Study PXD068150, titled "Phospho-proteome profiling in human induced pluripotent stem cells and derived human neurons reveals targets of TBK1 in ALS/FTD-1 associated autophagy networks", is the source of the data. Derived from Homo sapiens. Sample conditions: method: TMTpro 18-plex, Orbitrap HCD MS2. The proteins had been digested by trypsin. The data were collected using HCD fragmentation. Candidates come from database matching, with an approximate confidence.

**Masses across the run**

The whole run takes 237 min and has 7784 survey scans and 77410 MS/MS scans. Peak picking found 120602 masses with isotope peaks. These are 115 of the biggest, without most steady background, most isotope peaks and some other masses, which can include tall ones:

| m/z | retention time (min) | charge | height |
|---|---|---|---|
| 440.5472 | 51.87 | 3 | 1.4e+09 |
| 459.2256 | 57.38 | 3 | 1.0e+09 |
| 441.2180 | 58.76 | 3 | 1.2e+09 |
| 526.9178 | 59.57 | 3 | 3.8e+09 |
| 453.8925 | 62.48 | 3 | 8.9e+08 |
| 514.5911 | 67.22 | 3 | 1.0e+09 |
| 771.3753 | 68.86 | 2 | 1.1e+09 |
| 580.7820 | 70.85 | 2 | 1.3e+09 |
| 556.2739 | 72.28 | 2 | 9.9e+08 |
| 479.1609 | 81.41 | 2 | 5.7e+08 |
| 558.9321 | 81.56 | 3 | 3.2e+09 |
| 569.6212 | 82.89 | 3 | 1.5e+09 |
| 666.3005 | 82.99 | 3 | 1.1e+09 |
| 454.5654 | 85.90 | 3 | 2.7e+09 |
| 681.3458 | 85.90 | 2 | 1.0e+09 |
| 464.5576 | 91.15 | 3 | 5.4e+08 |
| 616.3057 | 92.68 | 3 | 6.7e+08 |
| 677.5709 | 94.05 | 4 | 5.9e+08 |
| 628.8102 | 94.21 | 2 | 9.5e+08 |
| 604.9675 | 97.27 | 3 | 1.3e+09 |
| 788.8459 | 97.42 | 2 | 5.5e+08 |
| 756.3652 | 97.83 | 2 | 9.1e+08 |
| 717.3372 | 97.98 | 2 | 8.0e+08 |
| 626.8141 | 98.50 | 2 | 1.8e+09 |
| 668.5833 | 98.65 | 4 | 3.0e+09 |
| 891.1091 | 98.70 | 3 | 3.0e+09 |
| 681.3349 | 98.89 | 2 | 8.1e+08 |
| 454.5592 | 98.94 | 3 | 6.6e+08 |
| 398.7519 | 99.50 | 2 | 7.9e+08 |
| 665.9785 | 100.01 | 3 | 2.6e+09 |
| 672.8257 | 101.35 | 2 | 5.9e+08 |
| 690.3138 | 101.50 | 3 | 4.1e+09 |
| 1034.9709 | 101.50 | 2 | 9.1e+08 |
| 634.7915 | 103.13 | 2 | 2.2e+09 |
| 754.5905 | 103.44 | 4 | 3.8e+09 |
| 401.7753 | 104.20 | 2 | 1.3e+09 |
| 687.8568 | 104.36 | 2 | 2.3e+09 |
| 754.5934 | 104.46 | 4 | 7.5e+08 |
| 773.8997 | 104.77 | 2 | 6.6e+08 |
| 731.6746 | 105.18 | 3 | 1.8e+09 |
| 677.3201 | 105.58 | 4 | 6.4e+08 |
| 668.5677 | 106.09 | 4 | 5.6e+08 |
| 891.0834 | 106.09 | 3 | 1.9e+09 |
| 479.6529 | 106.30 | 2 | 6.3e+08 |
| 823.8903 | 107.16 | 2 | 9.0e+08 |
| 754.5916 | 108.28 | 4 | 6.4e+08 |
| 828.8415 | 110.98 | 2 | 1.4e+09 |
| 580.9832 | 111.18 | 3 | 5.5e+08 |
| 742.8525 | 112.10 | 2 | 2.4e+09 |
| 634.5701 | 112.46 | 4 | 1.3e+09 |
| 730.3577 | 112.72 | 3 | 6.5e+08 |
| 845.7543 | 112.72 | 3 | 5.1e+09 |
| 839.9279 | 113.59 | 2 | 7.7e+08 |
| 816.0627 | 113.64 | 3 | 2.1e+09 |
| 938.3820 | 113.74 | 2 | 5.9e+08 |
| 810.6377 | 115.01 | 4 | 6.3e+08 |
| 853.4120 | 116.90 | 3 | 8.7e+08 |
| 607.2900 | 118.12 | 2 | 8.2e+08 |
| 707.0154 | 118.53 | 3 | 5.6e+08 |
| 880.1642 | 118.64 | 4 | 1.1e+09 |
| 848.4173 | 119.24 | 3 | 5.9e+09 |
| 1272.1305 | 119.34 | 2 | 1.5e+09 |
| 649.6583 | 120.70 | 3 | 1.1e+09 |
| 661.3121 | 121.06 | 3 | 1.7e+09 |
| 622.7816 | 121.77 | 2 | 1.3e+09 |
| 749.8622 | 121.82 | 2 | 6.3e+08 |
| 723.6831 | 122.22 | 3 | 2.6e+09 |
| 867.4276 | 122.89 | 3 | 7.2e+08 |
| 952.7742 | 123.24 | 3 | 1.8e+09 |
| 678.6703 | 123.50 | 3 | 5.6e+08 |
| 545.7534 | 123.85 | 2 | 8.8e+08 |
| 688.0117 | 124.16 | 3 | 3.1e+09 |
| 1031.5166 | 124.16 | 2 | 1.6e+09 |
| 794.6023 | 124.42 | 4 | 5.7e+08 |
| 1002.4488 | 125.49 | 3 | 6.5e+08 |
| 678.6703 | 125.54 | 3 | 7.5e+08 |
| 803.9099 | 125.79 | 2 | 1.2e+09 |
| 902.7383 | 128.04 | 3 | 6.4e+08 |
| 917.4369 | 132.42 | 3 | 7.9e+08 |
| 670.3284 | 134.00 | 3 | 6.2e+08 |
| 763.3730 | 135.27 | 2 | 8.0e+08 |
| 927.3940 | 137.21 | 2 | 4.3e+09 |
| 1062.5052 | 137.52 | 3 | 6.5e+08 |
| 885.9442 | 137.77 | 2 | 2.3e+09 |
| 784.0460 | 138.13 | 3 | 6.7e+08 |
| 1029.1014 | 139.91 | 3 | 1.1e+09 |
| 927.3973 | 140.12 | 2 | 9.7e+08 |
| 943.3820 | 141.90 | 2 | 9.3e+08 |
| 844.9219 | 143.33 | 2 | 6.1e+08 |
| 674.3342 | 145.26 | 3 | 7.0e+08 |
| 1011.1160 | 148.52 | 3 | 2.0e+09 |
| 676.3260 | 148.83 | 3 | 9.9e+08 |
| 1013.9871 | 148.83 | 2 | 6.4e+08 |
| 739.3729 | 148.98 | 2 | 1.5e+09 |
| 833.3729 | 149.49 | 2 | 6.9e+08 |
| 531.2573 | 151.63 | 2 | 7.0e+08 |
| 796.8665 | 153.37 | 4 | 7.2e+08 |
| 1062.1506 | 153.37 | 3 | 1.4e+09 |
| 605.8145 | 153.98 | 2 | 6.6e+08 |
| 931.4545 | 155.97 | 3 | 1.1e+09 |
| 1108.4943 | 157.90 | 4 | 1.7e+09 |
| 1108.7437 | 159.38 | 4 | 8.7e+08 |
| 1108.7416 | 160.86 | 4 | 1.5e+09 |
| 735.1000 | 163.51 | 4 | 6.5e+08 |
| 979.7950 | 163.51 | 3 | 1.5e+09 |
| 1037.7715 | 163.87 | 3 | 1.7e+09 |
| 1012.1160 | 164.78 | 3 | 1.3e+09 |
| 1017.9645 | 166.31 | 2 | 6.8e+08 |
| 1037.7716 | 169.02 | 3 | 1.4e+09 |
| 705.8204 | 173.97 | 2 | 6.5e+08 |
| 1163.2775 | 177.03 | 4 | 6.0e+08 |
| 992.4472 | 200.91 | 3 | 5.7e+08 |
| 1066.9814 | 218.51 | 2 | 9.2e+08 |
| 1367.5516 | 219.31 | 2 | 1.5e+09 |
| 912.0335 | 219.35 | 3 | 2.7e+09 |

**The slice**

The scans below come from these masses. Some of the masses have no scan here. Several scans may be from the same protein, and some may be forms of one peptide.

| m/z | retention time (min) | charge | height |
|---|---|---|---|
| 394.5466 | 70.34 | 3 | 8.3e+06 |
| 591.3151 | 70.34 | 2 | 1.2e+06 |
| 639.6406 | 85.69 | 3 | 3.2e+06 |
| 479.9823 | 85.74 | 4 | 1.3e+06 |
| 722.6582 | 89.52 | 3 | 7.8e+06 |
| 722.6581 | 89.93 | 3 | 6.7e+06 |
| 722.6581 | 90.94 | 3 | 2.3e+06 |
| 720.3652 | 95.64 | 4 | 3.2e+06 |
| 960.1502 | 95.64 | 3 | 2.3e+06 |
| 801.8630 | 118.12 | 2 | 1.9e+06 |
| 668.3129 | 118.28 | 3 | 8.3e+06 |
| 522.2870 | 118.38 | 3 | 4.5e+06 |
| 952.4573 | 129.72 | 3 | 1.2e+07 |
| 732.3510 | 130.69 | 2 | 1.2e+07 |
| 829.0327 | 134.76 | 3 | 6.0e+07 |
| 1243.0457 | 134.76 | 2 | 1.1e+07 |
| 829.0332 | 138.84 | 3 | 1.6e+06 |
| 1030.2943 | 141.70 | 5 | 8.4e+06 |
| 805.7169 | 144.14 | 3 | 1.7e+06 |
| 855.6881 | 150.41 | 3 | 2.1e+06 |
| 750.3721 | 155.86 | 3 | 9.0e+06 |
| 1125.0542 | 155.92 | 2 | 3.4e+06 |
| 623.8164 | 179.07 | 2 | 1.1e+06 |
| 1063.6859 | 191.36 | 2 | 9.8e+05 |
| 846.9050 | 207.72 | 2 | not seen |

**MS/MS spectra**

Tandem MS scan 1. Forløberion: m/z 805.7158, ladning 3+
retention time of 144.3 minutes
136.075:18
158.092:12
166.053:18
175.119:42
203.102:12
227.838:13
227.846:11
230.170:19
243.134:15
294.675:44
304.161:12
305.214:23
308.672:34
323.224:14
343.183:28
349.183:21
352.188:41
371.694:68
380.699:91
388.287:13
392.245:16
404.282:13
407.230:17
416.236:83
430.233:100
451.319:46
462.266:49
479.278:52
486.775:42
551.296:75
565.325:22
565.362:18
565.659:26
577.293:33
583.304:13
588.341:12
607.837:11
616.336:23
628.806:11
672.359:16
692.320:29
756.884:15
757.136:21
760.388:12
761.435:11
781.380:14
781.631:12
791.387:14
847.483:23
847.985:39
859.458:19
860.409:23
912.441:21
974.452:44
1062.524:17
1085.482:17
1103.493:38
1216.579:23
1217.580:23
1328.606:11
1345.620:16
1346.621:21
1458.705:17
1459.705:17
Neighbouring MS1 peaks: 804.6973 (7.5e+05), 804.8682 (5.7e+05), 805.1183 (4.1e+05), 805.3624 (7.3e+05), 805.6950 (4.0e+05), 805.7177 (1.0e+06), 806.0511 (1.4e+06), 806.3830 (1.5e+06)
Peak labels: 175.119 [y1 +R] | 349.183 [y3 +SS] | 462.266 [y4 +L] | 577.293 [y5 +D] | 692.320 [y6 +D] | 791.387 [y7 +V] | 392.245 [b1 +(tmtpro)-S] | 479.278 [b2 +S] | 616.336 [b3 +H] | 308.672 [b3^2+] | 352.188 [b4^2+ +S] | 760.388 [b5 +G] | 380.699 [b5^2+] | 859.458 [b6 +V] | 430.233 [b6^2+] | 486.775 [b7^2+ +L] | 551.296 [b8^2+ +E] | 607.837 [b9^2+ +I] | 672.359 [b10^2+ +E] | 158.092 [y1-NH3] | 860.409 [y8-H3PO4] | 974.452 [y9-H3PO4] | 1103.493 [y10-H3PO4] | 1216.579 [y11-H3PO4] | 1345.620 [y12-H3PO4] | 1458.705 [y13-H3PO4] | 343.183 [b4-H2O^2+] | 371.694 [b5-H2O^2+] | 588.341 [a3] | 243.134 [LE internal] | 305.214 [tag ion] | 1217.580 [y11-H3PO4 M+1] | 1346.621 [y12-H3PO4 M+1] | 1459.705 [y13-H3PO4 M+1]
Assignment: (tmtpro)-SSHSGVLEIENS(ph)VDDLSSR
Certainty: secure
Next best: none

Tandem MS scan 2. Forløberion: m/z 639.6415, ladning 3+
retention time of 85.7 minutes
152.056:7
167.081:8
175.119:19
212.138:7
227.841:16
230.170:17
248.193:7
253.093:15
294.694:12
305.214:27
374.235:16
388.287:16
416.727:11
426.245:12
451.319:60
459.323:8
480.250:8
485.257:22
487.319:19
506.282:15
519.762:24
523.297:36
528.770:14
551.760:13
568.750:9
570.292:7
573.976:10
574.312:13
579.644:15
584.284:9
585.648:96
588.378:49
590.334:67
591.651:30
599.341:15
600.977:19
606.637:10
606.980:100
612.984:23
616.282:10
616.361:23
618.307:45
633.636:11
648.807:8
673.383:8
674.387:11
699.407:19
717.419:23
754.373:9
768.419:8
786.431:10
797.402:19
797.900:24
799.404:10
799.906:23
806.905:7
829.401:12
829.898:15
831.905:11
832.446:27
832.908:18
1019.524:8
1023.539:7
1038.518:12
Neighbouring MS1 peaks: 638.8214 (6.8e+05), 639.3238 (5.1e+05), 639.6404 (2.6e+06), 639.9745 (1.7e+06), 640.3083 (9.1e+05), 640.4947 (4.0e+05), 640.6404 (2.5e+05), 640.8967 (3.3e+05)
Peak labels: 451.319 [y1 +K(tmtpro)] | 588.378 [y2 +H] | 294.694 [y2^2+] | 717.419 [y3 +E] | 832.446 [y4 +D] | 416.727 [y4^2+] | 485.257 [y5^2+ +H] | 528.770 [y6^2+ +S] | 699.407 [y3-H2O] | 1038.518 [y6-H2O] | 519.762 [y6-H2O^2+] | 487.319 [b2-H3PO4] | 616.361 [b3-H3PO4] | 551.760 [b7-H3PO4^2+] | 616.282 [b8-H3PO4^2+] | 606.980 [precursor-H3PO4^3+] | 618.307 [precursor-CH4SO^3+] | 633.636 [precursor-H2O^3+] | 305.214 [tag ion]
Assignment: (tmtpro)-S(ph)LEM(ox)SHDEHK(tmtpro)
Certainty: secure
Next best: none

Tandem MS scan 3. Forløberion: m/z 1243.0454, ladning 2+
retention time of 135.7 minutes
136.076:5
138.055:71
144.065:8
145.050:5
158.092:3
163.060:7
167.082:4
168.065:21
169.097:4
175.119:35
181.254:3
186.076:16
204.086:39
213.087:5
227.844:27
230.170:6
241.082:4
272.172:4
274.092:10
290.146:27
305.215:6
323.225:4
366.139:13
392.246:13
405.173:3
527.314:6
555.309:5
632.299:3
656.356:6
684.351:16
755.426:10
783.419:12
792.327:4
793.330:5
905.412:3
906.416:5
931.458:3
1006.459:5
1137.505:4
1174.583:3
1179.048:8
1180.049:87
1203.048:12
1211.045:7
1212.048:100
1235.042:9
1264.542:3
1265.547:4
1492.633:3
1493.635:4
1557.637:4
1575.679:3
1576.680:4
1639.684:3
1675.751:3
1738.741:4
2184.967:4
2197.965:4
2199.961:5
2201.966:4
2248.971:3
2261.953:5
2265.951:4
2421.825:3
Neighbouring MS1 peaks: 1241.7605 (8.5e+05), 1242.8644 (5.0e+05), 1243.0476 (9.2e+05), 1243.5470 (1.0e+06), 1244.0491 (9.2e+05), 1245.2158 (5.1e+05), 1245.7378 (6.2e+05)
Peak labels: 175.119 [y1 +R] | 290.146 [y2 +D] | 405.173 [y3 +D] | 632.299 [y5 +NI] | 792.327 [y6 +C(cam)] | 905.412 [y7 +L] | 1006.459 [y8 +T] | 1264.542 [y10 +EE] | 392.246 [b1 +(tmtpro)-S] | 555.309 [b2 +Y] | 684.351 [b3 +E] | 783.419 [b4 +V] | 158.092 [y1-NH3] | 1675.751 [b12-H2O] | 527.314 [a2] | 656.356 [a3] | 755.426 [a4] | 1211.045 [precursor-CH4SO^2+] | 136.076 [imm Y] | 305.215 [tag ion] | 1265.547 [y10 M+1]
Assignment: (tmtpro)-SYEVM(ox)GSM(ox)EETLC(cam)NIDDR
Certainty: secure
Next best: none

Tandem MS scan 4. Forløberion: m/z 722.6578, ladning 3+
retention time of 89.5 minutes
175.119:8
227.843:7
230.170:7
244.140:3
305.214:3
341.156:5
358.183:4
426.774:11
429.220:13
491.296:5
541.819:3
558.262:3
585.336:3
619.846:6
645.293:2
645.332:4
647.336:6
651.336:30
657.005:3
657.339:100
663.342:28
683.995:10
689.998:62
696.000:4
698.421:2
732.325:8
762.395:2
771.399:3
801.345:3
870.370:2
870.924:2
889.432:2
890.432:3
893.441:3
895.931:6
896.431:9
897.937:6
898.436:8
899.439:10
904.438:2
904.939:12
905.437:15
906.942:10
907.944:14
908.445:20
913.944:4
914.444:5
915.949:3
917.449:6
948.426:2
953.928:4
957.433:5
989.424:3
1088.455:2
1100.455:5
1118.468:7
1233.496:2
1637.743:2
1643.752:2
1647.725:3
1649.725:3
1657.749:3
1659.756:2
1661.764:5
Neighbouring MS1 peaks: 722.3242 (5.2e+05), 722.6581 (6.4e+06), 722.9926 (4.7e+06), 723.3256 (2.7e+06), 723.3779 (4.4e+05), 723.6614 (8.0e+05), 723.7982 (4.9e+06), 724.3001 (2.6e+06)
Peak labels: 175.119 [y1 +R] | 426.774 [b2^2+ +(tmtpro)-K(tmtpro)D] | 491.296 [b3^2+ +E] | 541.819 [b4^2+ +T] | 585.336 [b5^2+ +S] | 244.140 [y2-H3PO4] | 358.183 [y3-H3PO4] | 429.220 [y4-H3PO4] | 558.262 [y5-H3PO4] | 645.293 [y6-H3PO4] | 732.325 [y7-H3PO4] | 619.846 [b6-H3PO4^2+] | 771.399 [b9-H3PO4^2+] | 689.998 [precursor-H3PO4^3+] | 305.214 [tag ion]
Assignment: (tmtpro)-K(tmtpro)DETSS(ph)SSEANS(ph)R
Certainty: probable
Next best: none

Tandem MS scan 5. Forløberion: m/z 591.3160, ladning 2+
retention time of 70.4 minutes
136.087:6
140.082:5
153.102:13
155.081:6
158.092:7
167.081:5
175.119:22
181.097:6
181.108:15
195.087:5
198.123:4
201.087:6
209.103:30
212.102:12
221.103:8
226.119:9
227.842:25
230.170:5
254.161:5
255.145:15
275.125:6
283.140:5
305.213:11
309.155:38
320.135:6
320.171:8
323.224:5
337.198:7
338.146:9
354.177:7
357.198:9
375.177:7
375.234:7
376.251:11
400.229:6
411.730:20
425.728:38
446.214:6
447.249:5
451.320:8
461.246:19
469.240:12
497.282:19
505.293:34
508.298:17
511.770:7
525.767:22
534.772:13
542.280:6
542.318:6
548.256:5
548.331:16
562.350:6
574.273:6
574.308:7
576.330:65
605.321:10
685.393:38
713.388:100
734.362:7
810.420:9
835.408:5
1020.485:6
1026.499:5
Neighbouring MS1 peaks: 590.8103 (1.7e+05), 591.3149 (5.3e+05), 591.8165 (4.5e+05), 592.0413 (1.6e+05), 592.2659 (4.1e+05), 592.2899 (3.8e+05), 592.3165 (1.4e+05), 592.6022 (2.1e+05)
Peak labels: 469.240 [y4] | 376.251 [b1 +(tmtpro)-A] | 505.293 [b2 +E] | 576.330 [b3 +A] | 713.388 [b4 +H] | 357.198 [b4^2+] | 425.728 [b5^2+ +H] | 461.246 [b6^2+ +A] | 525.767 [b7^2+ +E] | 226.119 [y4-H2O^2+] | 548.331 [a3] | 685.393 [a4] | 320.135 [EAH-H2O internal] | 338.146 [EAH internal] | 305.213 [tag ion]
Assignment: (tmtpro)-AEAHHAEL
Certainty: secure
Next best: none

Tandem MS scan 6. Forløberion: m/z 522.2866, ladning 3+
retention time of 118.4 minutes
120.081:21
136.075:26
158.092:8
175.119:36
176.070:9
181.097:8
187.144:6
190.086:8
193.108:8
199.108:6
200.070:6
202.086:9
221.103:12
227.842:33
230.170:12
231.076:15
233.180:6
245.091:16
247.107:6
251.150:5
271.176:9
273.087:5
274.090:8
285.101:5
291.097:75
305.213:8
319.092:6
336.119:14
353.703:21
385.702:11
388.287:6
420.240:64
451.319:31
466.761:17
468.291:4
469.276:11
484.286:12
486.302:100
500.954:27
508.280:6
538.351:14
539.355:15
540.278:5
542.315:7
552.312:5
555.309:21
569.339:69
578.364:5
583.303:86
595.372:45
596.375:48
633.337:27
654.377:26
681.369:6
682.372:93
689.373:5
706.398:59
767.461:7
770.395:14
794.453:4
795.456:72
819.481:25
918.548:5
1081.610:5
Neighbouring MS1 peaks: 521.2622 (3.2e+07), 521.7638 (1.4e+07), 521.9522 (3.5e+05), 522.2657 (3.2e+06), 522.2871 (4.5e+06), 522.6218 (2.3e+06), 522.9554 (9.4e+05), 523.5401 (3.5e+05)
Peak labels: 175.119 [y1 +R] | 486.302 [y4 +PTL] | 633.337 [y5 +M(ox)] | 770.395 [y6 +H] | 385.702 [y6^2+] | 420.240 [b1 +(tmtpro)-D] | 583.303 [b2 +Y] | 682.372 [b3 +V] | 795.456 [b4 +L] | 466.761 [b5^2+ +H] | 540.278 [b6^2+ +M(ox)] | 158.092 [y1-NH3] | 271.176 [y2-NH3] | 468.291 [y4-H2O] | 469.276 [y4-NH3] | 569.339 [y5-CH4SO] | 706.398 [y6-CH4SO] | 353.703 [y6-CH4SO^2+] | 819.481 [y7-CH4SO] | 918.548 [y8-CH4SO] | 1081.610 [y9-CH4SO] | 555.309 [a2] | 654.377 [a3] | 767.461 [a4] | 500.954 [precursor-CH4SO^3+] | 181.097 [PT-H2O internal] | 199.108 [PT internal] | 251.150 [LH internal] | 285.101 [HM(ox) internal] | 136.075 [imm Y] | 305.213 [tag ion]
Assignment: (tmtpro)-DYVLHM(ox)PTLR
Certainty: secure
Next best: none

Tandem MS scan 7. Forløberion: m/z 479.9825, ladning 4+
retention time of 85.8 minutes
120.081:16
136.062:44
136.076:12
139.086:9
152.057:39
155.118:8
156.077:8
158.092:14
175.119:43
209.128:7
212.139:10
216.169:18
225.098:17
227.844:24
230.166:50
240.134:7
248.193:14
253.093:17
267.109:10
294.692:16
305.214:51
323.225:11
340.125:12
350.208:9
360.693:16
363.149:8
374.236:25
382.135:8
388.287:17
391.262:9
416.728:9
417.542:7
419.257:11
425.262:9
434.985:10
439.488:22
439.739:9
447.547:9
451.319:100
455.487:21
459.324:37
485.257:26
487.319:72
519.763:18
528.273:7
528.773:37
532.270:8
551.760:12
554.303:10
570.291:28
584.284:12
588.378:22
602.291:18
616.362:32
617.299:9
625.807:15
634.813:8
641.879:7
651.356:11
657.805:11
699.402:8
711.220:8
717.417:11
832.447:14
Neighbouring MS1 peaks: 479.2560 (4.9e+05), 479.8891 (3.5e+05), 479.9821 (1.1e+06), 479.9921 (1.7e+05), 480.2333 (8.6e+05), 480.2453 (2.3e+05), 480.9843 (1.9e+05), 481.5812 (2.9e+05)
Same neutral mass as scan 2, in a different charge state and at about the same time. Shared peaks include scan 2's y1, y2, y2^2+, y3, y4, y4^2+, y5^2+ and y6^2+.
Peak labels: 451.319 [y1 +K(tmtpro)] | 588.378 [y2 +H] | 294.692 [y2^2+] | 717.417 [y3 +E] | 832.447 [y4 +D] | 416.728 [y4^2+] | 485.257 [y5^2+ +H] | 528.773 [y6^2+ +S] | 602.291 [y7^2+ +M(ox)] | 350.208 [y3-H2O^2+] | 519.763 [y6-H2O^2+] | 570.291 [y7-CH4SO^2+] | 657.805 [y8-H2O^2+] | 487.319 [b2-H3PO4] | 616.362 [b3-H3PO4] | 551.760 [b7-H3PO4^2+] | 455.487 [precursor-H3PO4^4+] | 340.125 [SHD internal] | 382.135 [HDE internal] | 305.214 [tag ion]
Assignment: (tmtpro)-S(ph)LEM(ox)SHDEHK(tmtpro)
Certainty: secure
Next best: none

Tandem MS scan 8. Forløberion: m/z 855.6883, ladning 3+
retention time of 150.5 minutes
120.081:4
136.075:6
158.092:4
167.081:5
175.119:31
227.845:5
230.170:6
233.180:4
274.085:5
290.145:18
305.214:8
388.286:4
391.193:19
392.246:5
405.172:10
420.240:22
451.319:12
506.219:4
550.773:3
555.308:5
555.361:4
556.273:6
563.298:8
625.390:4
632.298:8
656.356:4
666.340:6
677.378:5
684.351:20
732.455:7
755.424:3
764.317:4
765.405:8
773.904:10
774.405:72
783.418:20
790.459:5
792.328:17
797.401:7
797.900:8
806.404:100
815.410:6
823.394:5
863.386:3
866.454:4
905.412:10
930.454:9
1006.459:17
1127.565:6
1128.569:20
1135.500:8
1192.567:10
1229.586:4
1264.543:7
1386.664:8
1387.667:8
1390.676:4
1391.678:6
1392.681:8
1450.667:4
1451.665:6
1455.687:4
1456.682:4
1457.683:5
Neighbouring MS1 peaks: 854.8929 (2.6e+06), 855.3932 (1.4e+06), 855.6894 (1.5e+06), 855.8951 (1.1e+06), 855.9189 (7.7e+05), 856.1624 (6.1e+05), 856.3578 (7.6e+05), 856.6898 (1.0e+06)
Compared with scan 3, the neutral mass is about 79.97 Da heavier. Shared peaks include that scan's y1, y2, y3, y5, y6, y7, y8 and y10.
Peak labels: 175.119 [y1 +R] | 290.145 [y2 +D] | 405.172 [y3 +D] | 632.298 [y5 +NI] | 792.328 [y6 +C(cam)] | 905.412 [y7 +L] | 1006.459 [y8 +T] | 1135.500 [y9 +E] | 1264.543 [y10 +E] | 392.246 [b1 +(tmtpro)-S] | 555.308 [b2 +Y] | 684.351 [b3 +E] | 783.418 [b4 +V] | 930.454 [b5 +M(ox)] | 158.092 [y1-NH3] | 666.340 [b3-H2O] | 765.405 [b4-H2O] | 866.454 [b5-CH4SO] | 656.356 [a3] | 755.424 [a4] | 136.075 [imm Y] | 305.214 [tag ion]
Assignment: (tmtpro)-SYEVM(ox)GS(ph)M(ox)EETLC(cam)NIDDR
Certainty: secure
Next best: none

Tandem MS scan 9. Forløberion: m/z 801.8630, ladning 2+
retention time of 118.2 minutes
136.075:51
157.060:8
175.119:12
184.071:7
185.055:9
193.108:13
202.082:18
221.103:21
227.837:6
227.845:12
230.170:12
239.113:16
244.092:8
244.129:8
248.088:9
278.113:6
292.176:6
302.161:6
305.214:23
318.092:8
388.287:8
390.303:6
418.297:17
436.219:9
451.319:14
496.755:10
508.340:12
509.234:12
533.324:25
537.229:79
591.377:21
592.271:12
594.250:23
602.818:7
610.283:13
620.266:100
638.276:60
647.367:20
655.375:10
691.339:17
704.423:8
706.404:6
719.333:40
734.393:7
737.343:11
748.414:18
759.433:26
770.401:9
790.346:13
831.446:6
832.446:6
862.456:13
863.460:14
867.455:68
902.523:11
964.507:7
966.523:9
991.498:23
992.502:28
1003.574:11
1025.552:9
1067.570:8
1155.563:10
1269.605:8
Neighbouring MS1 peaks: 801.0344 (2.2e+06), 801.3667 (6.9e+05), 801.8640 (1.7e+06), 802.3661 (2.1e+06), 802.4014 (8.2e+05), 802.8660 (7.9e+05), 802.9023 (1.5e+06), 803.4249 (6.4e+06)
Peak labels: 248.088 [y2 +ND] | 418.297 [b1 +(tmtpro)-L] | 533.324 [b2 +D] | 647.367 [b3 +N] | 748.414 [b4 +T] | 862.456 [b5 +N] | 991.498 [b6 +E] | 318.092 [y3-NH3] | 390.303 [a1] | 136.075 [imm Y] | 305.214 [tag ion] | 863.460 [b5 M+1] | 992.502 [b6 M+1]
Assignment: (tmtpro)-LDNTNEYNSND
Certainty: secure
Next best: none

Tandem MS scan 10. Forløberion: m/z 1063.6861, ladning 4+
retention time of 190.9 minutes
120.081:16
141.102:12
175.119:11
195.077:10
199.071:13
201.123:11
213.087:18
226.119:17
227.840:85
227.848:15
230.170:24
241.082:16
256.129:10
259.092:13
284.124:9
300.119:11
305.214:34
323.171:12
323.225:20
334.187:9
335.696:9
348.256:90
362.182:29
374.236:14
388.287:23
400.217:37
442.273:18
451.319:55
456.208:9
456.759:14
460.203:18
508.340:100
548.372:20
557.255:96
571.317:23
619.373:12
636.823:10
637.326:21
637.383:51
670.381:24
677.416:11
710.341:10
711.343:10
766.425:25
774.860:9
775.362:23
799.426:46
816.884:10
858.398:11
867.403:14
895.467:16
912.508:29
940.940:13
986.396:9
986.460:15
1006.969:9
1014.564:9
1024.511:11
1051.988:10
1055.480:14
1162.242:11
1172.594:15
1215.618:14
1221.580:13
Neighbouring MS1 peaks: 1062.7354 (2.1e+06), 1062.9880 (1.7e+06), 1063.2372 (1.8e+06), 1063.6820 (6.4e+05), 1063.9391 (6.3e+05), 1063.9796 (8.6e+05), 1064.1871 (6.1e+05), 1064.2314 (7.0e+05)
Peak labels: 451.319 [y1 +K(tmtpro)] | 508.340 [y2 +G] | 637.383 [y3 +E] | 766.425 [y4 +E] | 895.467 [y5 +E] | 1024.511 [y6 +E] | 442.273 [b1 +(tmtpro)-H] | 571.317 [b2 +E] | 670.381 [b3 +V] | 335.696 [b3^2+] | 799.426 [b4 +E] | 400.217 [b4^2+] | 912.508 [b5 +I] | 456.759 [b5^2+] | 1215.618 [b8 +TSD] | 636.823 [b9^2+ +G] | 710.341 [b10^2+ +M(ox)] | 774.860 [b11^2+ +E] | 619.373 [y3-H2O] | 120.081 [imm F] | 305.214 [tag ion]
Assignment: (tmtpro)-HEVEITSDGM(ox)ETTFIDS(ph)VEDS(ph)ES(ph)EEEEEGK(tmtpro)
Certainty: outside chance
Next best: (tmtpro)-HEVEITSDGM(ox)ETT(ph)FIDS(ph)VEDS(ph)ESEEEEEGK(tmtpro), outside chance; (tmtpro)-HEVEITSDGM(ox)ET(ph)TFIDS(ph)VEDS(ph)ESEEEEEGK(tmtpro), outside chance; (tmtpro)-HEVEITSDGM(ox)ETT(ph)FIDSVEDS(ph)ES(ph)EEEEEGK(tmtpro), outside chance

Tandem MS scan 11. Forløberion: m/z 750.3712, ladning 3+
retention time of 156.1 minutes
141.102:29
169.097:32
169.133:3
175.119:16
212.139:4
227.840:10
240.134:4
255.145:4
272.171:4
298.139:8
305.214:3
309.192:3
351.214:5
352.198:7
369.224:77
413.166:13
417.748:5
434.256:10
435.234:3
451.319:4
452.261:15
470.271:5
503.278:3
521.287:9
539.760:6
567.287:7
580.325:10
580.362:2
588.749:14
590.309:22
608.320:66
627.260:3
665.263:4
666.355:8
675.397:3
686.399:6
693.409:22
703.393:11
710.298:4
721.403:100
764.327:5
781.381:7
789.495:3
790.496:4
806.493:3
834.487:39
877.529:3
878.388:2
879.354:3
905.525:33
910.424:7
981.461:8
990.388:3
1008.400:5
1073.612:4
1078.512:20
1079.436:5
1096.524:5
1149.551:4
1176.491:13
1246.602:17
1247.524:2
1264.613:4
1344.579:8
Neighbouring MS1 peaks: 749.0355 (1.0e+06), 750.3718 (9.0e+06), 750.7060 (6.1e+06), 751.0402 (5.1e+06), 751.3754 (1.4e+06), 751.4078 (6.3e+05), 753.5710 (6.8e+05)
Peak labels: 175.119 [y1 +R] | 272.171 [y2 +P] | 369.224 [y3 +P] | 665.263 [y5 +DT(ph)] | 764.327 [y6 +V] | 879.354 [y7 +D] | 1008.400 [y8 +E] | 1079.436 [y9 +A] | 1176.491 [y10 +P] | 588.749 [y10^2+] | 1247.524 [y11 +A] | 1344.579 [y12 +P] | 434.256 [b1 +(tmtpro)-E] | 521.287 [b2 +S] | 608.320 [b3 +S] | 721.403 [b4 +I] | 834.487 [b5 +I] | 905.525 [b6 +A] | 1073.612 [b8 +PA] | 255.145 [y2-NH3] | 351.214 [y3-H2O] | 352.198 [y3-NH3] | 452.261 [y4-H3PO4] | 567.287 [y5-H3PO4] | 666.355 [y6-H3PO4] | 781.381 [y7-H3PO4] | 910.424 [y8-H3PO4] | 990.388 [y8-H2O] | 981.461 [y9-H3PO4] | 1078.512 [y10-H3PO4] | 539.760 [y10-H3PO4^2+] | 1149.551 [y11-H3PO4] | 1246.602 [y12-H3PO4] | 503.278 [b2-H2O] | 590.309 [b3-H2O] | 703.393 [b4-H2O] | 580.325 [a3] | 693.409 [a4] | 806.493 [a5] | 877.529 [a6] | 141.102 [AP-CO internal] | 169.097 [AP internal] | 240.134 [APA internal] | 298.139 [PAE internal] | 413.166 [PAED internal] | 627.260 [PAEDVD internal] | 305.214 [tag ion]
Assignment: (tmtpro)-ESSIIAPAPAEDVDT(ph)PPR
Certainty: secure
Next best: none

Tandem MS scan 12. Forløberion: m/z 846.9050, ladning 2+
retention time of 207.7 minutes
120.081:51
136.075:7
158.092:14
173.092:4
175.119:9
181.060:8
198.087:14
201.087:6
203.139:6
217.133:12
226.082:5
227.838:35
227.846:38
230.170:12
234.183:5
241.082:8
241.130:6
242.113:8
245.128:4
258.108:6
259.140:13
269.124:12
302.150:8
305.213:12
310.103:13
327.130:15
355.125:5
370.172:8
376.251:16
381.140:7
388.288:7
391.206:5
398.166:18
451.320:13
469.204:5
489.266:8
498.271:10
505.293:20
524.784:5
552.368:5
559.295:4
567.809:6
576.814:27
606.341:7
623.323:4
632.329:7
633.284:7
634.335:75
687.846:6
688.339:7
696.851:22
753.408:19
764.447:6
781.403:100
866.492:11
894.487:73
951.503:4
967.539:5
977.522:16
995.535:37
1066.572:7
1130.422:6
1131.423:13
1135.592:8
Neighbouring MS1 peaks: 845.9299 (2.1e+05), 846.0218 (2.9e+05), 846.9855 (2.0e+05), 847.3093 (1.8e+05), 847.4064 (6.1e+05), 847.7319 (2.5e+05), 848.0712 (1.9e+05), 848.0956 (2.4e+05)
Peak labels: 203.139 [y2 +AL] | 376.251 [b1 +(tmtpro)-A] | 505.293 [b2 +E] | 634.335 [b3 +E] | 781.403 [b4 +F] | 894.487 [b5 +L] | 995.535 [b6 +T] | 1066.572 [b7 +A] | 977.522 [b6-H2O] | 1135.592 [b8-H3PO4] | 606.341 [a3] | 753.408 [a4] | 866.492 [a5] | 967.539 [a6] | 173.092 [TA internal] | 201.087 [EA internal] | 258.108 [QE internal] | 120.081 [imm F] | 305.213 [tag ion]
Assignment: (tmtpro)-AEEFLTAS(ph)QEAL
Certainty: secure
Next best: none

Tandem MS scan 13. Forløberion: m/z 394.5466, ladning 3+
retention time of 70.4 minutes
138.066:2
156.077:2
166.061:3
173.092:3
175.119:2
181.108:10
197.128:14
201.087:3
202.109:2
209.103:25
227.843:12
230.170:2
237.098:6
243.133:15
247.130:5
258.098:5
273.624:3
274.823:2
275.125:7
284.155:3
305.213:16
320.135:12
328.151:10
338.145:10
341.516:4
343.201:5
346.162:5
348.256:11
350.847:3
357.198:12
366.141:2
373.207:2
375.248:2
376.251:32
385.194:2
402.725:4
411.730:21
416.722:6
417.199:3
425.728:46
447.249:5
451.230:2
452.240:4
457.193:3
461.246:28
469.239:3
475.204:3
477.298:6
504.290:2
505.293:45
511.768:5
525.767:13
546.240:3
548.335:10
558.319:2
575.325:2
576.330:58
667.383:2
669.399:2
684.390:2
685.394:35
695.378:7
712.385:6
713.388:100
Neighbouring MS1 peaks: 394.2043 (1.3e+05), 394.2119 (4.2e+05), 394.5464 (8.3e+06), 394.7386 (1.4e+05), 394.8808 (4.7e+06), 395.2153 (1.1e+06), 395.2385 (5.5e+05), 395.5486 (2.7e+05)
Same neutral mass as scan 5, at another charge and at about the same time. Shared peaks include that scan's b2, b3, b4, b4^2+, b5^2+, b6^2+, b7^2+ and y4.
Peak labels: 469.239 [y4] | 376.251 [b1 +(tmtpro)-A] | 505.293 [b2 +E] | 576.330 [b3 +A] | 713.388 [b4 +H] | 357.198 [b4^2+] | 425.728 [b5^2+ +H] | 461.246 [b6^2+ +A] | 525.767 [b7^2+ +E] | 243.133 [y2-H2O] | 451.230 [y4-H2O] | 558.319 [b3-H2O] | 695.378 [b4-H2O] | 416.722 [b5-H2O^2+] | 452.240 [b6-H2O^2+] | 348.256 [a1] | 477.298 [a2] | 548.335 [a3] | 685.394 [a4] | 173.092 [EA-CO internal] | 181.108 [AH-CO internal] | 201.087 [EA internal] | 209.103 [AH internal] | 247.130 [HH-CO internal] | 275.125 [HH internal] | 320.135 [EAH-H2O internal] | 338.145 [EAH internal] | 346.162 [AHH internal] | 417.199 [AHHA internal] | 475.204 [EAHH internal] | 305.213 [tag ion]
Assignment: (tmtpro)-AEAHHAEL
Certainty: secure
Next best: none

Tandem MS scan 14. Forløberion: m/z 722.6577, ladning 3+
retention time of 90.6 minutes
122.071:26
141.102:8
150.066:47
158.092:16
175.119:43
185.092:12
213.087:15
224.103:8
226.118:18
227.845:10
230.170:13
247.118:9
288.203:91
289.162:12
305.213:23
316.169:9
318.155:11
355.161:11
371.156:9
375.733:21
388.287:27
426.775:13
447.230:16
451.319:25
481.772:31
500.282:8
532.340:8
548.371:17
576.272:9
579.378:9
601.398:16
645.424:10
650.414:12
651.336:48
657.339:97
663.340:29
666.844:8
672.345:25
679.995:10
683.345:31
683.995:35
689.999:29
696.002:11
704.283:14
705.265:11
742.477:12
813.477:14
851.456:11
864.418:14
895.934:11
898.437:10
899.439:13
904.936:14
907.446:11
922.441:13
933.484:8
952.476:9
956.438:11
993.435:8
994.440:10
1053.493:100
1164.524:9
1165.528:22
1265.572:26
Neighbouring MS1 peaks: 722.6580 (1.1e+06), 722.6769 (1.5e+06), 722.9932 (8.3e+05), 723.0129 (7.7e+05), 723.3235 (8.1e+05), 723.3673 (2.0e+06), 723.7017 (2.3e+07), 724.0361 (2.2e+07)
Peak labels: 175.119 [y1 +R] | 447.230 [y4 +ANS] | 576.272 [y5 +E] | 426.775 [b2^2+ +(tmtpro)-K(tmtpro)D] | 158.092 [y1-NH3] | 689.999 [precursor-H3PO4^3+] | 305.213 [tag ion]
Assignment: (tmtpro)-K(tmtpro)DETS(ph)S(ph)SSEANSR
Certainty: outside chance
Next best: (tmtpro)-K(tmtpro)DET(ph)S(ph)SSSEANSR, outside chance; (tmtpro)-K(tmtpro)DET(ph)SS(ph)SSEANSR, outside chance; (tmtpro)-K(tmtpro)DETS(ph)SS(ph)SEANSR, outside chance

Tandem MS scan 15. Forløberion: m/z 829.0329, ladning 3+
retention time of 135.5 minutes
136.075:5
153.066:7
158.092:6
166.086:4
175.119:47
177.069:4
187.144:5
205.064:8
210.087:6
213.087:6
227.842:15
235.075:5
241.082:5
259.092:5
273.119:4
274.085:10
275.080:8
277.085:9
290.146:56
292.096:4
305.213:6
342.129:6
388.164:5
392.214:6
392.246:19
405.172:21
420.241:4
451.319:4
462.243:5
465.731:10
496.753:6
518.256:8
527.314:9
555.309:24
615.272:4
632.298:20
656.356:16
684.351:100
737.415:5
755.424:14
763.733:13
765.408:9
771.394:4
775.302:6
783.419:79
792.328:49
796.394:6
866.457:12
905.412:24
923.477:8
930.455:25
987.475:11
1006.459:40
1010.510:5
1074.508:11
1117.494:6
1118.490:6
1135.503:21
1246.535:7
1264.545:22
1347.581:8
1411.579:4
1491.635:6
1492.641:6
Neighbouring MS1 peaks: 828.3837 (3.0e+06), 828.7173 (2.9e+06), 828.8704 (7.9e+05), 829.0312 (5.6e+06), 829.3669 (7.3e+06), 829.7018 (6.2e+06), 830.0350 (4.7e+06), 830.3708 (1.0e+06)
The same neutral mass as scan 3, in a different charge state and at about the same time. Shared peaks include scan 3's y1, y2, y3, y5, y6, y7, y8 and y10.
Peak labels: 175.119 [y1 +R] | 290.146 [y2 +D] | 405.172 [y3 +D] | 518.256 [y4 +I] | 632.298 [y5 +N] | 792.328 [y6 +C(cam)] | 905.412 [y7 +L] | 1006.459 [y8 +T] | 1135.503 [y9 +E] | 1264.545 [y10 +E] | 1411.579 [y11 +M(ox)] | 392.246 [b1 +(tmtpro)-S] | 555.309 [b2 +Y] | 684.351 [b3 +E] | 783.419 [b4 +V] | 930.455 [b5 +M(ox)] | 987.475 [b6 +G] | 1074.508 [b7 +S] | 158.092 [y1-NH3] | 273.119 [y2-NH3] | 615.272 [y5-NH3] | 775.302 [y6-NH3] | 1117.494 [y9-H2O] | 1246.535 [y10-H2O] | 1347.581 [y11-CH4SO] | 1491.635 [y13-CH4SO] | 765.408 [b4-H2O] | 866.457 [b5-CH4SO] | 923.477 [b6-CH4SO] | 1010.510 [b7-CH4SO] | 527.314 [a2] | 656.356 [a3] | 755.424 [a4] | 177.069 [M(ox)G-CO internal] | 205.064 [M(ox)G internal] | 235.075 [SM(ox) internal] | 241.082 [EE-H2O internal] | 259.092 [EE internal] | 274.085 [M(ox)GS-H2O internal] | 275.080 [C(cam)N internal] | 277.085 [M(ox)E internal] | 292.096 [M(ox)GS internal] | 388.164 [LC(cam)N internal] | 136.075 [imm Y] | 305.213 [tag ion] | 1118.490 [y9-H2O M+1] | 1492.641 [y13-CH4SO M+1]
Assignment: (tmtpro)-SYEVM(ox)GSM(ox)EETLC(cam)NIDDR
Certainty: secure
Next best: none

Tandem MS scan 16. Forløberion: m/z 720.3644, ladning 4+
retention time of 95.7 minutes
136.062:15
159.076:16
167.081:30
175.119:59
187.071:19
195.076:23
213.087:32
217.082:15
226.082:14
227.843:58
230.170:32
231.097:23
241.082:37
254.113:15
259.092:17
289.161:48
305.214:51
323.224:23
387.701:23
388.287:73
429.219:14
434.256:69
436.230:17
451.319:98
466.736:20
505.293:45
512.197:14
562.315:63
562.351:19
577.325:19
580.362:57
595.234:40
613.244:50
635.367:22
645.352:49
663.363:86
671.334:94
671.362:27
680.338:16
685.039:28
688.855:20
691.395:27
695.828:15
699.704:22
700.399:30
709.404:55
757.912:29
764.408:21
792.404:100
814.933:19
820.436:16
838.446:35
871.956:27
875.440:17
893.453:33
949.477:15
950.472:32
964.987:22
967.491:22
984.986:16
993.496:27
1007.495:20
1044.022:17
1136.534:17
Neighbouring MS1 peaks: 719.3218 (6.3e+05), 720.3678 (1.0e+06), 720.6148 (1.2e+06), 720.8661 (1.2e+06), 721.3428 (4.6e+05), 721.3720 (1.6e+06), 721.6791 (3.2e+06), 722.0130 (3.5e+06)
Peak labels: 451.319 [y1 +K(tmtpro)] | 580.362 [y2 +E] | 709.404 [y3 +E] | 838.446 [y4 +E] | 967.491 [y5 +E] | 700.399 [y6^2+ +K(tmtpro)] | 757.912 [y7^2+ +D] | 814.933 [y8^2+ +N] | 871.956 [y9^2+ +N] | 964.987 [y11^2+ +GE] | 993.496 [y12^2+ +G] | 1044.022 [y13^2+ +T] | 434.256 [b1 +(tmtpro)-E] | 505.293 [b2 +A] | 562.315 [b3 +G] | 663.363 [b4 +T] | 792.404 [b5 +E] | 893.453 [b6 +T] | 950.472 [b7 +G] | 1007.495 [b8 +G] | 1136.534 [b9 +E] | 562.351 [y2-H2O] | 691.395 [y3-H2O] | 820.436 [y4-H2O] | 949.477 [y5-H2O] | 984.986 [y12-NH3^2+] | 645.352 [b4-H2O] | 875.440 [b6-H2O] | 635.367 [a4] | 764.408 [a5] | 159.076 [GT internal] | 187.071 [GE internal] | 213.087 [TE-H2O internal] | 231.097 [TE internal] | 241.082 [EE-H2O internal] | 259.092 [EE internal] | 305.214 [tag ion]
Assignment: (tmtpro)-EAGTETGGENNDK(tmtpro)EEEEK(tmtpro)
Certainty: secure
Next best: none

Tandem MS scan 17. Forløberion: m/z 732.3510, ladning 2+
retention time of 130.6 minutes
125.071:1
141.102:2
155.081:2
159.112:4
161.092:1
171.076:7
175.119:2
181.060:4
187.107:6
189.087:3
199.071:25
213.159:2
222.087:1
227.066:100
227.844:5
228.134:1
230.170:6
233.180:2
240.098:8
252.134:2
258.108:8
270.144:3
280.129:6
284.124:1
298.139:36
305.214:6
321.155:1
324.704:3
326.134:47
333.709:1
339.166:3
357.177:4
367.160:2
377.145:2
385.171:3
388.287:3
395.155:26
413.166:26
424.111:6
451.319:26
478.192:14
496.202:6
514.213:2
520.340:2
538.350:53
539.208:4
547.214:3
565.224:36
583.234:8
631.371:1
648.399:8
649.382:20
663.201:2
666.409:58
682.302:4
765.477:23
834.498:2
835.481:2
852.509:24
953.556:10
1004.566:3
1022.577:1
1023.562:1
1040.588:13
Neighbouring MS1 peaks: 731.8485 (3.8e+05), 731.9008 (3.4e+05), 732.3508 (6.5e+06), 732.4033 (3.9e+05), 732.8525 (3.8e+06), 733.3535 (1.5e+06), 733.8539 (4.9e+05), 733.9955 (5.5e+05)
Peak labels: 451.319 [y1 +K(tmtpro)] | 538.350 [y2 +S] | 666.409 [y3 +Q] | 765.477 [y4 +V] | 852.509 [y5 +S] | 953.556 [y6 +T] | 1040.588 [y7 +S] | 424.111 [b3 +(ac)-S(ph)DV] | 520.340 [y2-H2O] | 648.399 [y3-H2O] | 649.382 [y3-NH3] | 834.498 [y5-H2O] | 835.481 [y5-NH3] | 1022.577 [y7-H2O] | 1023.562 [y7-NH3] | 227.066 [b2-H3PO4] | 326.134 [b3-H3PO4] | 413.166 [b4-H3PO4] | 514.213 [b5-H3PO4] | 159.112 [VS-CO internal] | 161.092 [ST-CO internal] | 171.076 [ST-H2O internal] | 187.107 [VS internal] | 189.087 [ST internal] | 228.134 [VQ internal] | 305.214 [tag ion]
Assignment: (ac)-S(ph)DVSTSVQSK(tmtpro)
Certainty: secure
Next best: none

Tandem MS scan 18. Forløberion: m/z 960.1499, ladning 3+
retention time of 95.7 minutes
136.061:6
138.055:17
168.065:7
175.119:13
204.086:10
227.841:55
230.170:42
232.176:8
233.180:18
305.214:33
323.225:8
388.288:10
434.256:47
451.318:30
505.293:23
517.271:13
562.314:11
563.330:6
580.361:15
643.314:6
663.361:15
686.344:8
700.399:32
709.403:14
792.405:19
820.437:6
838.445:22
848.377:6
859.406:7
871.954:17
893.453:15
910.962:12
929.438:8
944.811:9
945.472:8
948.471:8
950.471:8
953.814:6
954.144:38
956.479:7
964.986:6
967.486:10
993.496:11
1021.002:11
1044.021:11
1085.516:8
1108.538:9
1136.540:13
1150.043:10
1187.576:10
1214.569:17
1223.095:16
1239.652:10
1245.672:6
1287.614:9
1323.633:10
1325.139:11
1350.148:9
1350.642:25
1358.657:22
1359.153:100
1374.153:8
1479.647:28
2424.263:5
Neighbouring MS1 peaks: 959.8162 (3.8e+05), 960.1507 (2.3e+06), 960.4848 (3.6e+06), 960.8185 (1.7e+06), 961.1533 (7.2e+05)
The same neutral mass as scan 16, at another charge and at about the same time. The peaks in common include scan 16's y3, y4, y5, y6^2+, y9^2+, y11^2+, y12^2+ and y13^2+.
Peak labels: 451.318 [y1 +K(tmtpro)] | 580.361 [y2 +E] | 709.403 [y3 +E] | 838.445 [y4 +E] | 967.486 [y5 +E] | 700.399 [y6^2+ +K(tmtpro)] | 871.954 [y9^2+ +NND] | 964.986 [y11^2+ +GE] | 993.496 [y12^2+ +G] | 1044.021 [y13^2+ +T] | 1108.538 [y14^2+ +E] | 1187.576 [y16^2+ +GT] | 1223.095 [y17^2+ +A] | 434.256 [b1 +(tmtpro)-E] | 505.293 [b2 +A] | 562.314 [b3 +G] | 663.361 [b4 +T] | 792.405 [b5 +E] | 893.453 [b6 +T] | 950.471 [b7 +G] | 1136.540 [b9 +GE] | 1479.647 [b12 +NND] | 956.479 [b13^2+ +K(tmtpro)] | 1021.002 [b14^2+ +E] | 1085.516 [b15^2+ +E] | 1150.043 [b16^2+ +E] | 1214.569 [b17^2+ +E] | 563.330 [y2-NH3] | 820.437 [y4-H2O] | 954.144 [precursor-H2O^3+] | 305.214 [tag ion]
Assignment: (tmtpro)-EAGTETGGENNDK(tmtpro)EEEEK(tmtpro)
Certainty: secure
Next best: none

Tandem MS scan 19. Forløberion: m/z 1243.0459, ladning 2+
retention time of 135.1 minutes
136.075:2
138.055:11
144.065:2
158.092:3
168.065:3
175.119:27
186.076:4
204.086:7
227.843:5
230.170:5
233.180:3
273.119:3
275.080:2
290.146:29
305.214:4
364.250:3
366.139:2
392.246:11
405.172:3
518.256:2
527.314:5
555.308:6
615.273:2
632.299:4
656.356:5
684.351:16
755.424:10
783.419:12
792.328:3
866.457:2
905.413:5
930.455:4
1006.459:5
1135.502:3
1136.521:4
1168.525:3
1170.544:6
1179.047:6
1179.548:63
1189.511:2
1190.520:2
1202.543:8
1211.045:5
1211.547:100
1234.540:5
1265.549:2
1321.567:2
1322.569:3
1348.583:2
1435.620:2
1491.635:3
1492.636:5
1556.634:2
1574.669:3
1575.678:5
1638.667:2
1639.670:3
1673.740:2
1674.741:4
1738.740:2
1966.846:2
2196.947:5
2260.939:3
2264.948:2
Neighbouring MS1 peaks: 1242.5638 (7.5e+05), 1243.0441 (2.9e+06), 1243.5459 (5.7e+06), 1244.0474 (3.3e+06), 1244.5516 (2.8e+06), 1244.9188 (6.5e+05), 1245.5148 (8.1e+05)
The same neutral mass as scan 15, in a different charge state and at about the same time. Recurring here: that scan's y2, y3, y4, y5, y6, y7, y8 and y9.
Peak labels: 175.119 [y1 +R] | 290.146 [y2 +D] | 405.172 [y3 +D] | 518.256 [y4 +I] | 632.299 [y5 +N] | 792.328 [y6 +C(cam)] | 905.413 [y7 +L] | 1006.459 [y8 +T] | 1135.502 [y9 +E] | 392.246 [b1 +(tmtpro)-S] | 555.308 [b2 +Y] | 684.351 [b3 +E] | 783.419 [b4 +V] | 930.455 [b5 +M(ox)] | 158.092 [y1-NH3] | 273.119 [y2-NH3] | 615.273 [y5-NH3] | 1491.635 [y13-CH4SO] | 1638.667 [y14-CH4SO] | 866.457 [b5-CH4SO] | 364.250 [a1] | 527.314 [a2] | 656.356 [a3] | 755.424 [a4] | 1211.045 [precursor-CH4SO^2+] | 1234.540 [precursor-NH3^2+] | 136.075 [imm Y] | 305.214 [tag ion] | 1492.636 [y13-CH4SO M+1]
Assignment: (tmtpro)-SYEVM(ox)GSM(ox)EETLC(cam)NIDDR
Certainty: secure
Next best: none

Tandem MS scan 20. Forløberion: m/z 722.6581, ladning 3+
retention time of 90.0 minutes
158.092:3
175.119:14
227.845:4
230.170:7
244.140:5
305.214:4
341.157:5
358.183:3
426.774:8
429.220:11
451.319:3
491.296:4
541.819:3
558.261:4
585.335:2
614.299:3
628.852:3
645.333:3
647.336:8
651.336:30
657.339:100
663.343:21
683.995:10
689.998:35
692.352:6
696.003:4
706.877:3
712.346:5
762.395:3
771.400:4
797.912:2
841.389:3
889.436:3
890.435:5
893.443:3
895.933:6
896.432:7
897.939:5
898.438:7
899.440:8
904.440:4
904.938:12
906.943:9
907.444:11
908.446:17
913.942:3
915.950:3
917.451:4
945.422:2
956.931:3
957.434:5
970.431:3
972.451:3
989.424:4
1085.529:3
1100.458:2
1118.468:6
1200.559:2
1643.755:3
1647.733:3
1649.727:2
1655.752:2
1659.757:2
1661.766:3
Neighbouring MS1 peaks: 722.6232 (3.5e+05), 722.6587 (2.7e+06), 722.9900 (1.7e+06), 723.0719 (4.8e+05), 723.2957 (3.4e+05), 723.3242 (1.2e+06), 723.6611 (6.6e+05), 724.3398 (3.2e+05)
The same precursor as scan 4. A modification may sit on another residue here, which would move the fragments between the two sites. The peaks in common include scan 4's b2^2+, b3^2+, b4^2+, b5^2+ and y1.
Peak labels: 175.119 [y1 +R] | 426.774 [b2^2+ +(tmtpro)-K(tmtpro)D] | 491.296 [b3^2+ +E] | 541.819 [b4^2+ +T] | 585.335 [b5^2+ +S] | 628.852 [b6^2+ +S] | 712.346 [b7^2+ +S(ph)] | 158.092 [y1-NH3] | 244.140 [y2-H3PO4] | 358.183 [y3-H3PO4] | 429.220 [y4-H3PO4] | 558.261 [y5-H3PO4] | 706.877 [b8-H3PO4^2+] | 771.400 [b9-H3PO4^2+] | 689.998 [precursor-H3PO4^3+] | 305.214 [tag ion]
Assignment: (tmtpro)-K(tmtpro)DETSSS(ph)SEANS(ph)R
Certainty: uncertain
Next best: (tmtpro)-K(tmtpro)DETSSSS(ph)EANS(ph)R, uncertain; (tmtpro)-K(tmtpro)DETSS(ph)SSEANS(ph)R, outside chance

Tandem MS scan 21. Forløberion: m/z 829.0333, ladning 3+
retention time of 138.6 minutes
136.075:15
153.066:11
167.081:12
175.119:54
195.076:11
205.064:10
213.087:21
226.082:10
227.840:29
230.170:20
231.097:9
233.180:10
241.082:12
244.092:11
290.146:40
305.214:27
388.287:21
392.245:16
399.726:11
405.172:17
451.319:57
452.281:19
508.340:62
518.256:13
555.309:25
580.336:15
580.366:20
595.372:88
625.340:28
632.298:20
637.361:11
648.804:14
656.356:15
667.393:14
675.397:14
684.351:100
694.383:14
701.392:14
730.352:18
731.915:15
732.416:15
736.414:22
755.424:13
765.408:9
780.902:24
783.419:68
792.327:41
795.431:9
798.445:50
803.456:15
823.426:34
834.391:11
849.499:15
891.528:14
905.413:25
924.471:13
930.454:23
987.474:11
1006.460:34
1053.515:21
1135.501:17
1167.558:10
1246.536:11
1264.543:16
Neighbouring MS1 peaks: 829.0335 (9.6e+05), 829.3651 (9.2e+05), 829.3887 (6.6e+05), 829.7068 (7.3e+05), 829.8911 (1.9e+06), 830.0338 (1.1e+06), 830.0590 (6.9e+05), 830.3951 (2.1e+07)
The same neutral mass as scan 19, in a different charge state, but 4 min later. Recurring here: scan 19's y2, y3, y4, y5, y6, y7, y8 and y9.
Peak labels: 175.119 [y1 +R] | 290.146 [y2 +D] | 405.172 [y3 +D] | 518.256 [y4 +I] | 632.298 [y5 +N] | 792.327 [y6 +C(cam)] | 905.413 [y7 +L] | 1006.460 [y8 +T] | 1135.501 [y9 +E] | 1264.543 [y10 +E] | 392.245 [b1 +(tmtpro)-S] | 555.309 [b2 +Y] | 684.351 [b3 +E] | 783.419 [b4 +V] | 930.454 [b5 +M(ox)] | 987.474 [b6 +G] | 1246.536 [y10-H2O] | 765.408 [b4-H2O] | 656.356 [a3] | 755.424 [a4] | 136.075 [imm Y] | 305.214 [tag ion]
Assignment: (tmtpro)-SYEVM(ox)GSM(ox)EETLC(cam)NIDDR
Certainty: secure
Next best: none

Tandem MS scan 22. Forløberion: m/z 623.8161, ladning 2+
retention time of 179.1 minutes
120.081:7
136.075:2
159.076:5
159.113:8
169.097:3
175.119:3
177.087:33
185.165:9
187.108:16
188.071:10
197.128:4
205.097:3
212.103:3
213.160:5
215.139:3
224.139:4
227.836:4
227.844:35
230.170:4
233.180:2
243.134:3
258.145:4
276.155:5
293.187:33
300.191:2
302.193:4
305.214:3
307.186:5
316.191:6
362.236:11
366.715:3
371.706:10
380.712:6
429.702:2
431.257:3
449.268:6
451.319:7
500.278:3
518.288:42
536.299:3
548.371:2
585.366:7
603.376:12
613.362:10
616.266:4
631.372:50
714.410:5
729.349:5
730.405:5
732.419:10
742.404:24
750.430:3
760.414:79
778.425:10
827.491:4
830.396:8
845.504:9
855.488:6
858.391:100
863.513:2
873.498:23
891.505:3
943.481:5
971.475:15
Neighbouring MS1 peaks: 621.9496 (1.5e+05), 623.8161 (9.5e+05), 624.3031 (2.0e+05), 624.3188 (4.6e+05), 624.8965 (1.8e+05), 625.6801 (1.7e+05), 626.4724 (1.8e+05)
Peak labels: 177.087 [y2 +SA] | 276.155 [y3 +V] | 362.236 [b1 +(tmtpro)-G] | 449.268 [b2 +S] | 616.266 [b3 +S(ph)] | 729.349 [b4 +L] | 858.391 [b5 +E] | 971.475 [b6 +I] | 159.076 [y2-H2O] | 258.145 [y3-H2O] | 431.257 [b2-H2O] | 760.414 [b5-H3PO4] | 873.498 [b6-H3PO4] | 830.396 [a5] | 943.481 [a6] | 159.113 [VS-CO internal] | 169.097 [VS-H2O internal] | 185.165 [IV-CO internal] | 187.108 [VS internal] | 213.160 [IV internal] | 215.139 [LE-CO internal] | 243.134 [LE internal] | 300.191 [IVS internal] | 305.214 [tag ion]
Assignment: (tmtpro)-GSS(ph)LEIVSA
Certainty: probable
Next best: none

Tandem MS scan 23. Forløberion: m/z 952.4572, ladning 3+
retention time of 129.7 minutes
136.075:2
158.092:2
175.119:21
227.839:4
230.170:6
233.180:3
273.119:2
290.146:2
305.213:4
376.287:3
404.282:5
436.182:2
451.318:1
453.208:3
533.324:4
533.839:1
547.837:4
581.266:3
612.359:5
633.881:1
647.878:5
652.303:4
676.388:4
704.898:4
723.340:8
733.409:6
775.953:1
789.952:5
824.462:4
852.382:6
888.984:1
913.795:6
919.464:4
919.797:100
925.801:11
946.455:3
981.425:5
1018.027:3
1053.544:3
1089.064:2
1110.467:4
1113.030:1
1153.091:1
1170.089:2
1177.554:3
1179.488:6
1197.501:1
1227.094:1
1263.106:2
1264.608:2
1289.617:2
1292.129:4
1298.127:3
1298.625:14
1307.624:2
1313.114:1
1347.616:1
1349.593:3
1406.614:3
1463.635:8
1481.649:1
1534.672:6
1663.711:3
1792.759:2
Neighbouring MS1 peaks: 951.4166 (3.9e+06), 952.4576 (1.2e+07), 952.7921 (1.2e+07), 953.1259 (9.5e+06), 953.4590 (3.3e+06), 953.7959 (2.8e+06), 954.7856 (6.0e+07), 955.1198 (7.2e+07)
Peak labels: 175.119 [y1 +R] | 290.146 [y2 +D] | 453.208 [y3 +Y] | 581.266 [y4 +Q] | 652.303 [y5 +A] | 723.340 [y6 +A] | 852.382 [y7 +E] | 981.425 [y8 +E] | 1110.467 [y9 +E] | 404.282 [b1 +(tmtpro)-V] | 533.324 [b2 +E] | 547.837 [b4^2+ +K(tmtpro)E] | 612.359 [b5^2+ +E] | 647.878 [b6^2+ +A] | 676.388 [b7^2+ +G] | 704.898 [b8^2+ +G] | 733.409 [b9^2+ +G] | 789.952 [b10^2+ +I] | 158.092 [y1-NH3] | 273.119 [y2-NH3] | 436.182 [y3-NH3] | 1179.488 [y10-H3PO4] | 1349.593 [y12-H3PO4] | 1406.614 [y13-H3PO4] | 1463.635 [y14-H3PO4] | 1534.672 [y15-H3PO4] | 1663.711 [y16-H3PO4] | 1792.759 [y17-H3PO4] | 1113.030 [y18-H3PO4^2+] | 1177.554 [y19-H3PO4^2+] | 824.462 [b11-H3PO4^2+] | 888.984 [b12-H3PO4^2+] | 1018.027 [b14-H3PO4^2+] | 1053.544 [b15-H3PO4^2+] | 1089.064 [b16-H3PO4^2+] | 1153.091 [b17-H3PO4^2+] | 1292.129 [b19-H3PO4^2+] | 376.287 [a1] | 919.797 [precursor-H3PO4^3+] | 946.455 [precursor-H2O^3+] | 136.075 [imm Y] | 305.213 [tag ion]
Assignment: (tmtpro)-VEK(tmtpro)EEAGGGIS(ph)EEEAAQYDR
Certainty: secure
Next best: none

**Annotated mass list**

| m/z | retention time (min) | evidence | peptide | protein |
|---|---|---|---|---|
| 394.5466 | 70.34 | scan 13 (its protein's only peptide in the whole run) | (tmtpro)-AEAHHAEL | SDF2 (rests on one peptide) |
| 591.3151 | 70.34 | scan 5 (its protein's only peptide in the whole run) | (tmtpro)-AEAHHAEL | SDF2 (rests on one peptide) |
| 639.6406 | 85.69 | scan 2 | (tmtpro)-S(ph)LEM(ox)SHDEHK(tmtpro) | L1TD1 |
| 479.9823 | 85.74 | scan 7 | (tmtpro)-S(ph)LEM(ox)SHDEHK(tmtpro) | L1TD1 |
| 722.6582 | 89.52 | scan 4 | (tmtpro)-K(tmtpro)DETSS(ph)SSEANS(ph)R | EZH2 |
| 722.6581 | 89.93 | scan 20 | (tmtpro)-K(tmtpro)DETSSS(ph)SEANS(ph)R (site uncertain) | EZH2 |
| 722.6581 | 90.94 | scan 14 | (tmtpro)-K(tmtpro)DETS(ph)S(ph)SSEANSR (only a guess) | EZH2, if the peptide is right |
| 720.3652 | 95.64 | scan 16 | (tmtpro)-EAGTETGGENNDK(tmtpro)EEEEK(tmtpro) | EZH2 |
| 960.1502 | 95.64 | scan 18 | (tmtpro)-EAGTETGGENNDK(tmtpro)EEEEK(tmtpro) | EZH2 |
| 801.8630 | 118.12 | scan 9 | (tmtpro)-LDNTNEYNSND | L1TD1 |
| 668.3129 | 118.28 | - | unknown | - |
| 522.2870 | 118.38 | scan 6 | (tmtpro)-DYVLHM(ox)PTLR | L1TD1 |
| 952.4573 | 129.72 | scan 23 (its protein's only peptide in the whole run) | (tmtpro)-VEK(tmtpro)EEAGGGIS(ph)EEEAAQYDR | SAE1 (rests on one peptide) |
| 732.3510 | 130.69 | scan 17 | (ac)-S(ph)DVSTSVQSK(tmtpro) | L1TD1 |
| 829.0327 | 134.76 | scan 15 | (tmtpro)-SYEVM(ox)GSM(ox)EETLC(cam)NIDDR | L1TD1 |
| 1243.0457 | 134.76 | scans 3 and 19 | (tmtpro)-SYEVM(ox)GSM(ox)EETLC(cam)NIDDR | L1TD1 |
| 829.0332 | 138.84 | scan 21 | (tmtpro)-SYEVM(ox)GSM(ox)EETLC(cam)NIDDR | L1TD1 |
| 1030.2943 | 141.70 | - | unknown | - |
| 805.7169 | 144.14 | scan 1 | (tmtpro)-SSHSGVLEIENS(ph)VDDLSSR | L1TD1 |
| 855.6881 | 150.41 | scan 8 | (tmtpro)-SYEVM(ox)GS(ph)M(ox)EETLC(cam)NIDDR | L1TD1 |
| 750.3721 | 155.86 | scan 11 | (tmtpro)-ESSIIAPAPAEDVDT(ph)PPR | EZH2 |
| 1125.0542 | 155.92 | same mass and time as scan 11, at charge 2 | (tmtpro)-ESSIIAPAPAEDVDT(ph)PPR | EZH2 |
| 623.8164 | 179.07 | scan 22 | (tmtpro)-GSS(ph)LEIVSA | L1TD1 |
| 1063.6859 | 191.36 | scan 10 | (tmtpro)-HEVEITSDGM(ox)ETTFIDS(ph)VEDS(ph)ES(ph)EEEEEGK(tmtpro) (only a guess) | L1TD1, if the peptide is right |
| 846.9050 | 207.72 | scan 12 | (tmtpro)-AEEFLTAS(ph)QEAL | PPP2R5D |

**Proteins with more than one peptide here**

- Scans 1, 2, 3, 6, 7, 8, 9, 15, 17, 19, 21 and 22: 7 peptides of LINE-1 type transposase domain-containing protein 1 (L1TD1, Q5T7N2). These scans cover residues 2-11, 146-156, 167-184, 561-570, 637-655, 735-743 and 848-857 of its 865 residues. Scan 10 may belong here too.
- Scans 4, 11, 16, 18 and 20: 3 peptides of Histone-lysine N-methyltransferase EZH2 (EZH2, Q15910). These scans cover residues 383-413 and 473-490 of its 746 residues. Scan 14 may belong here too.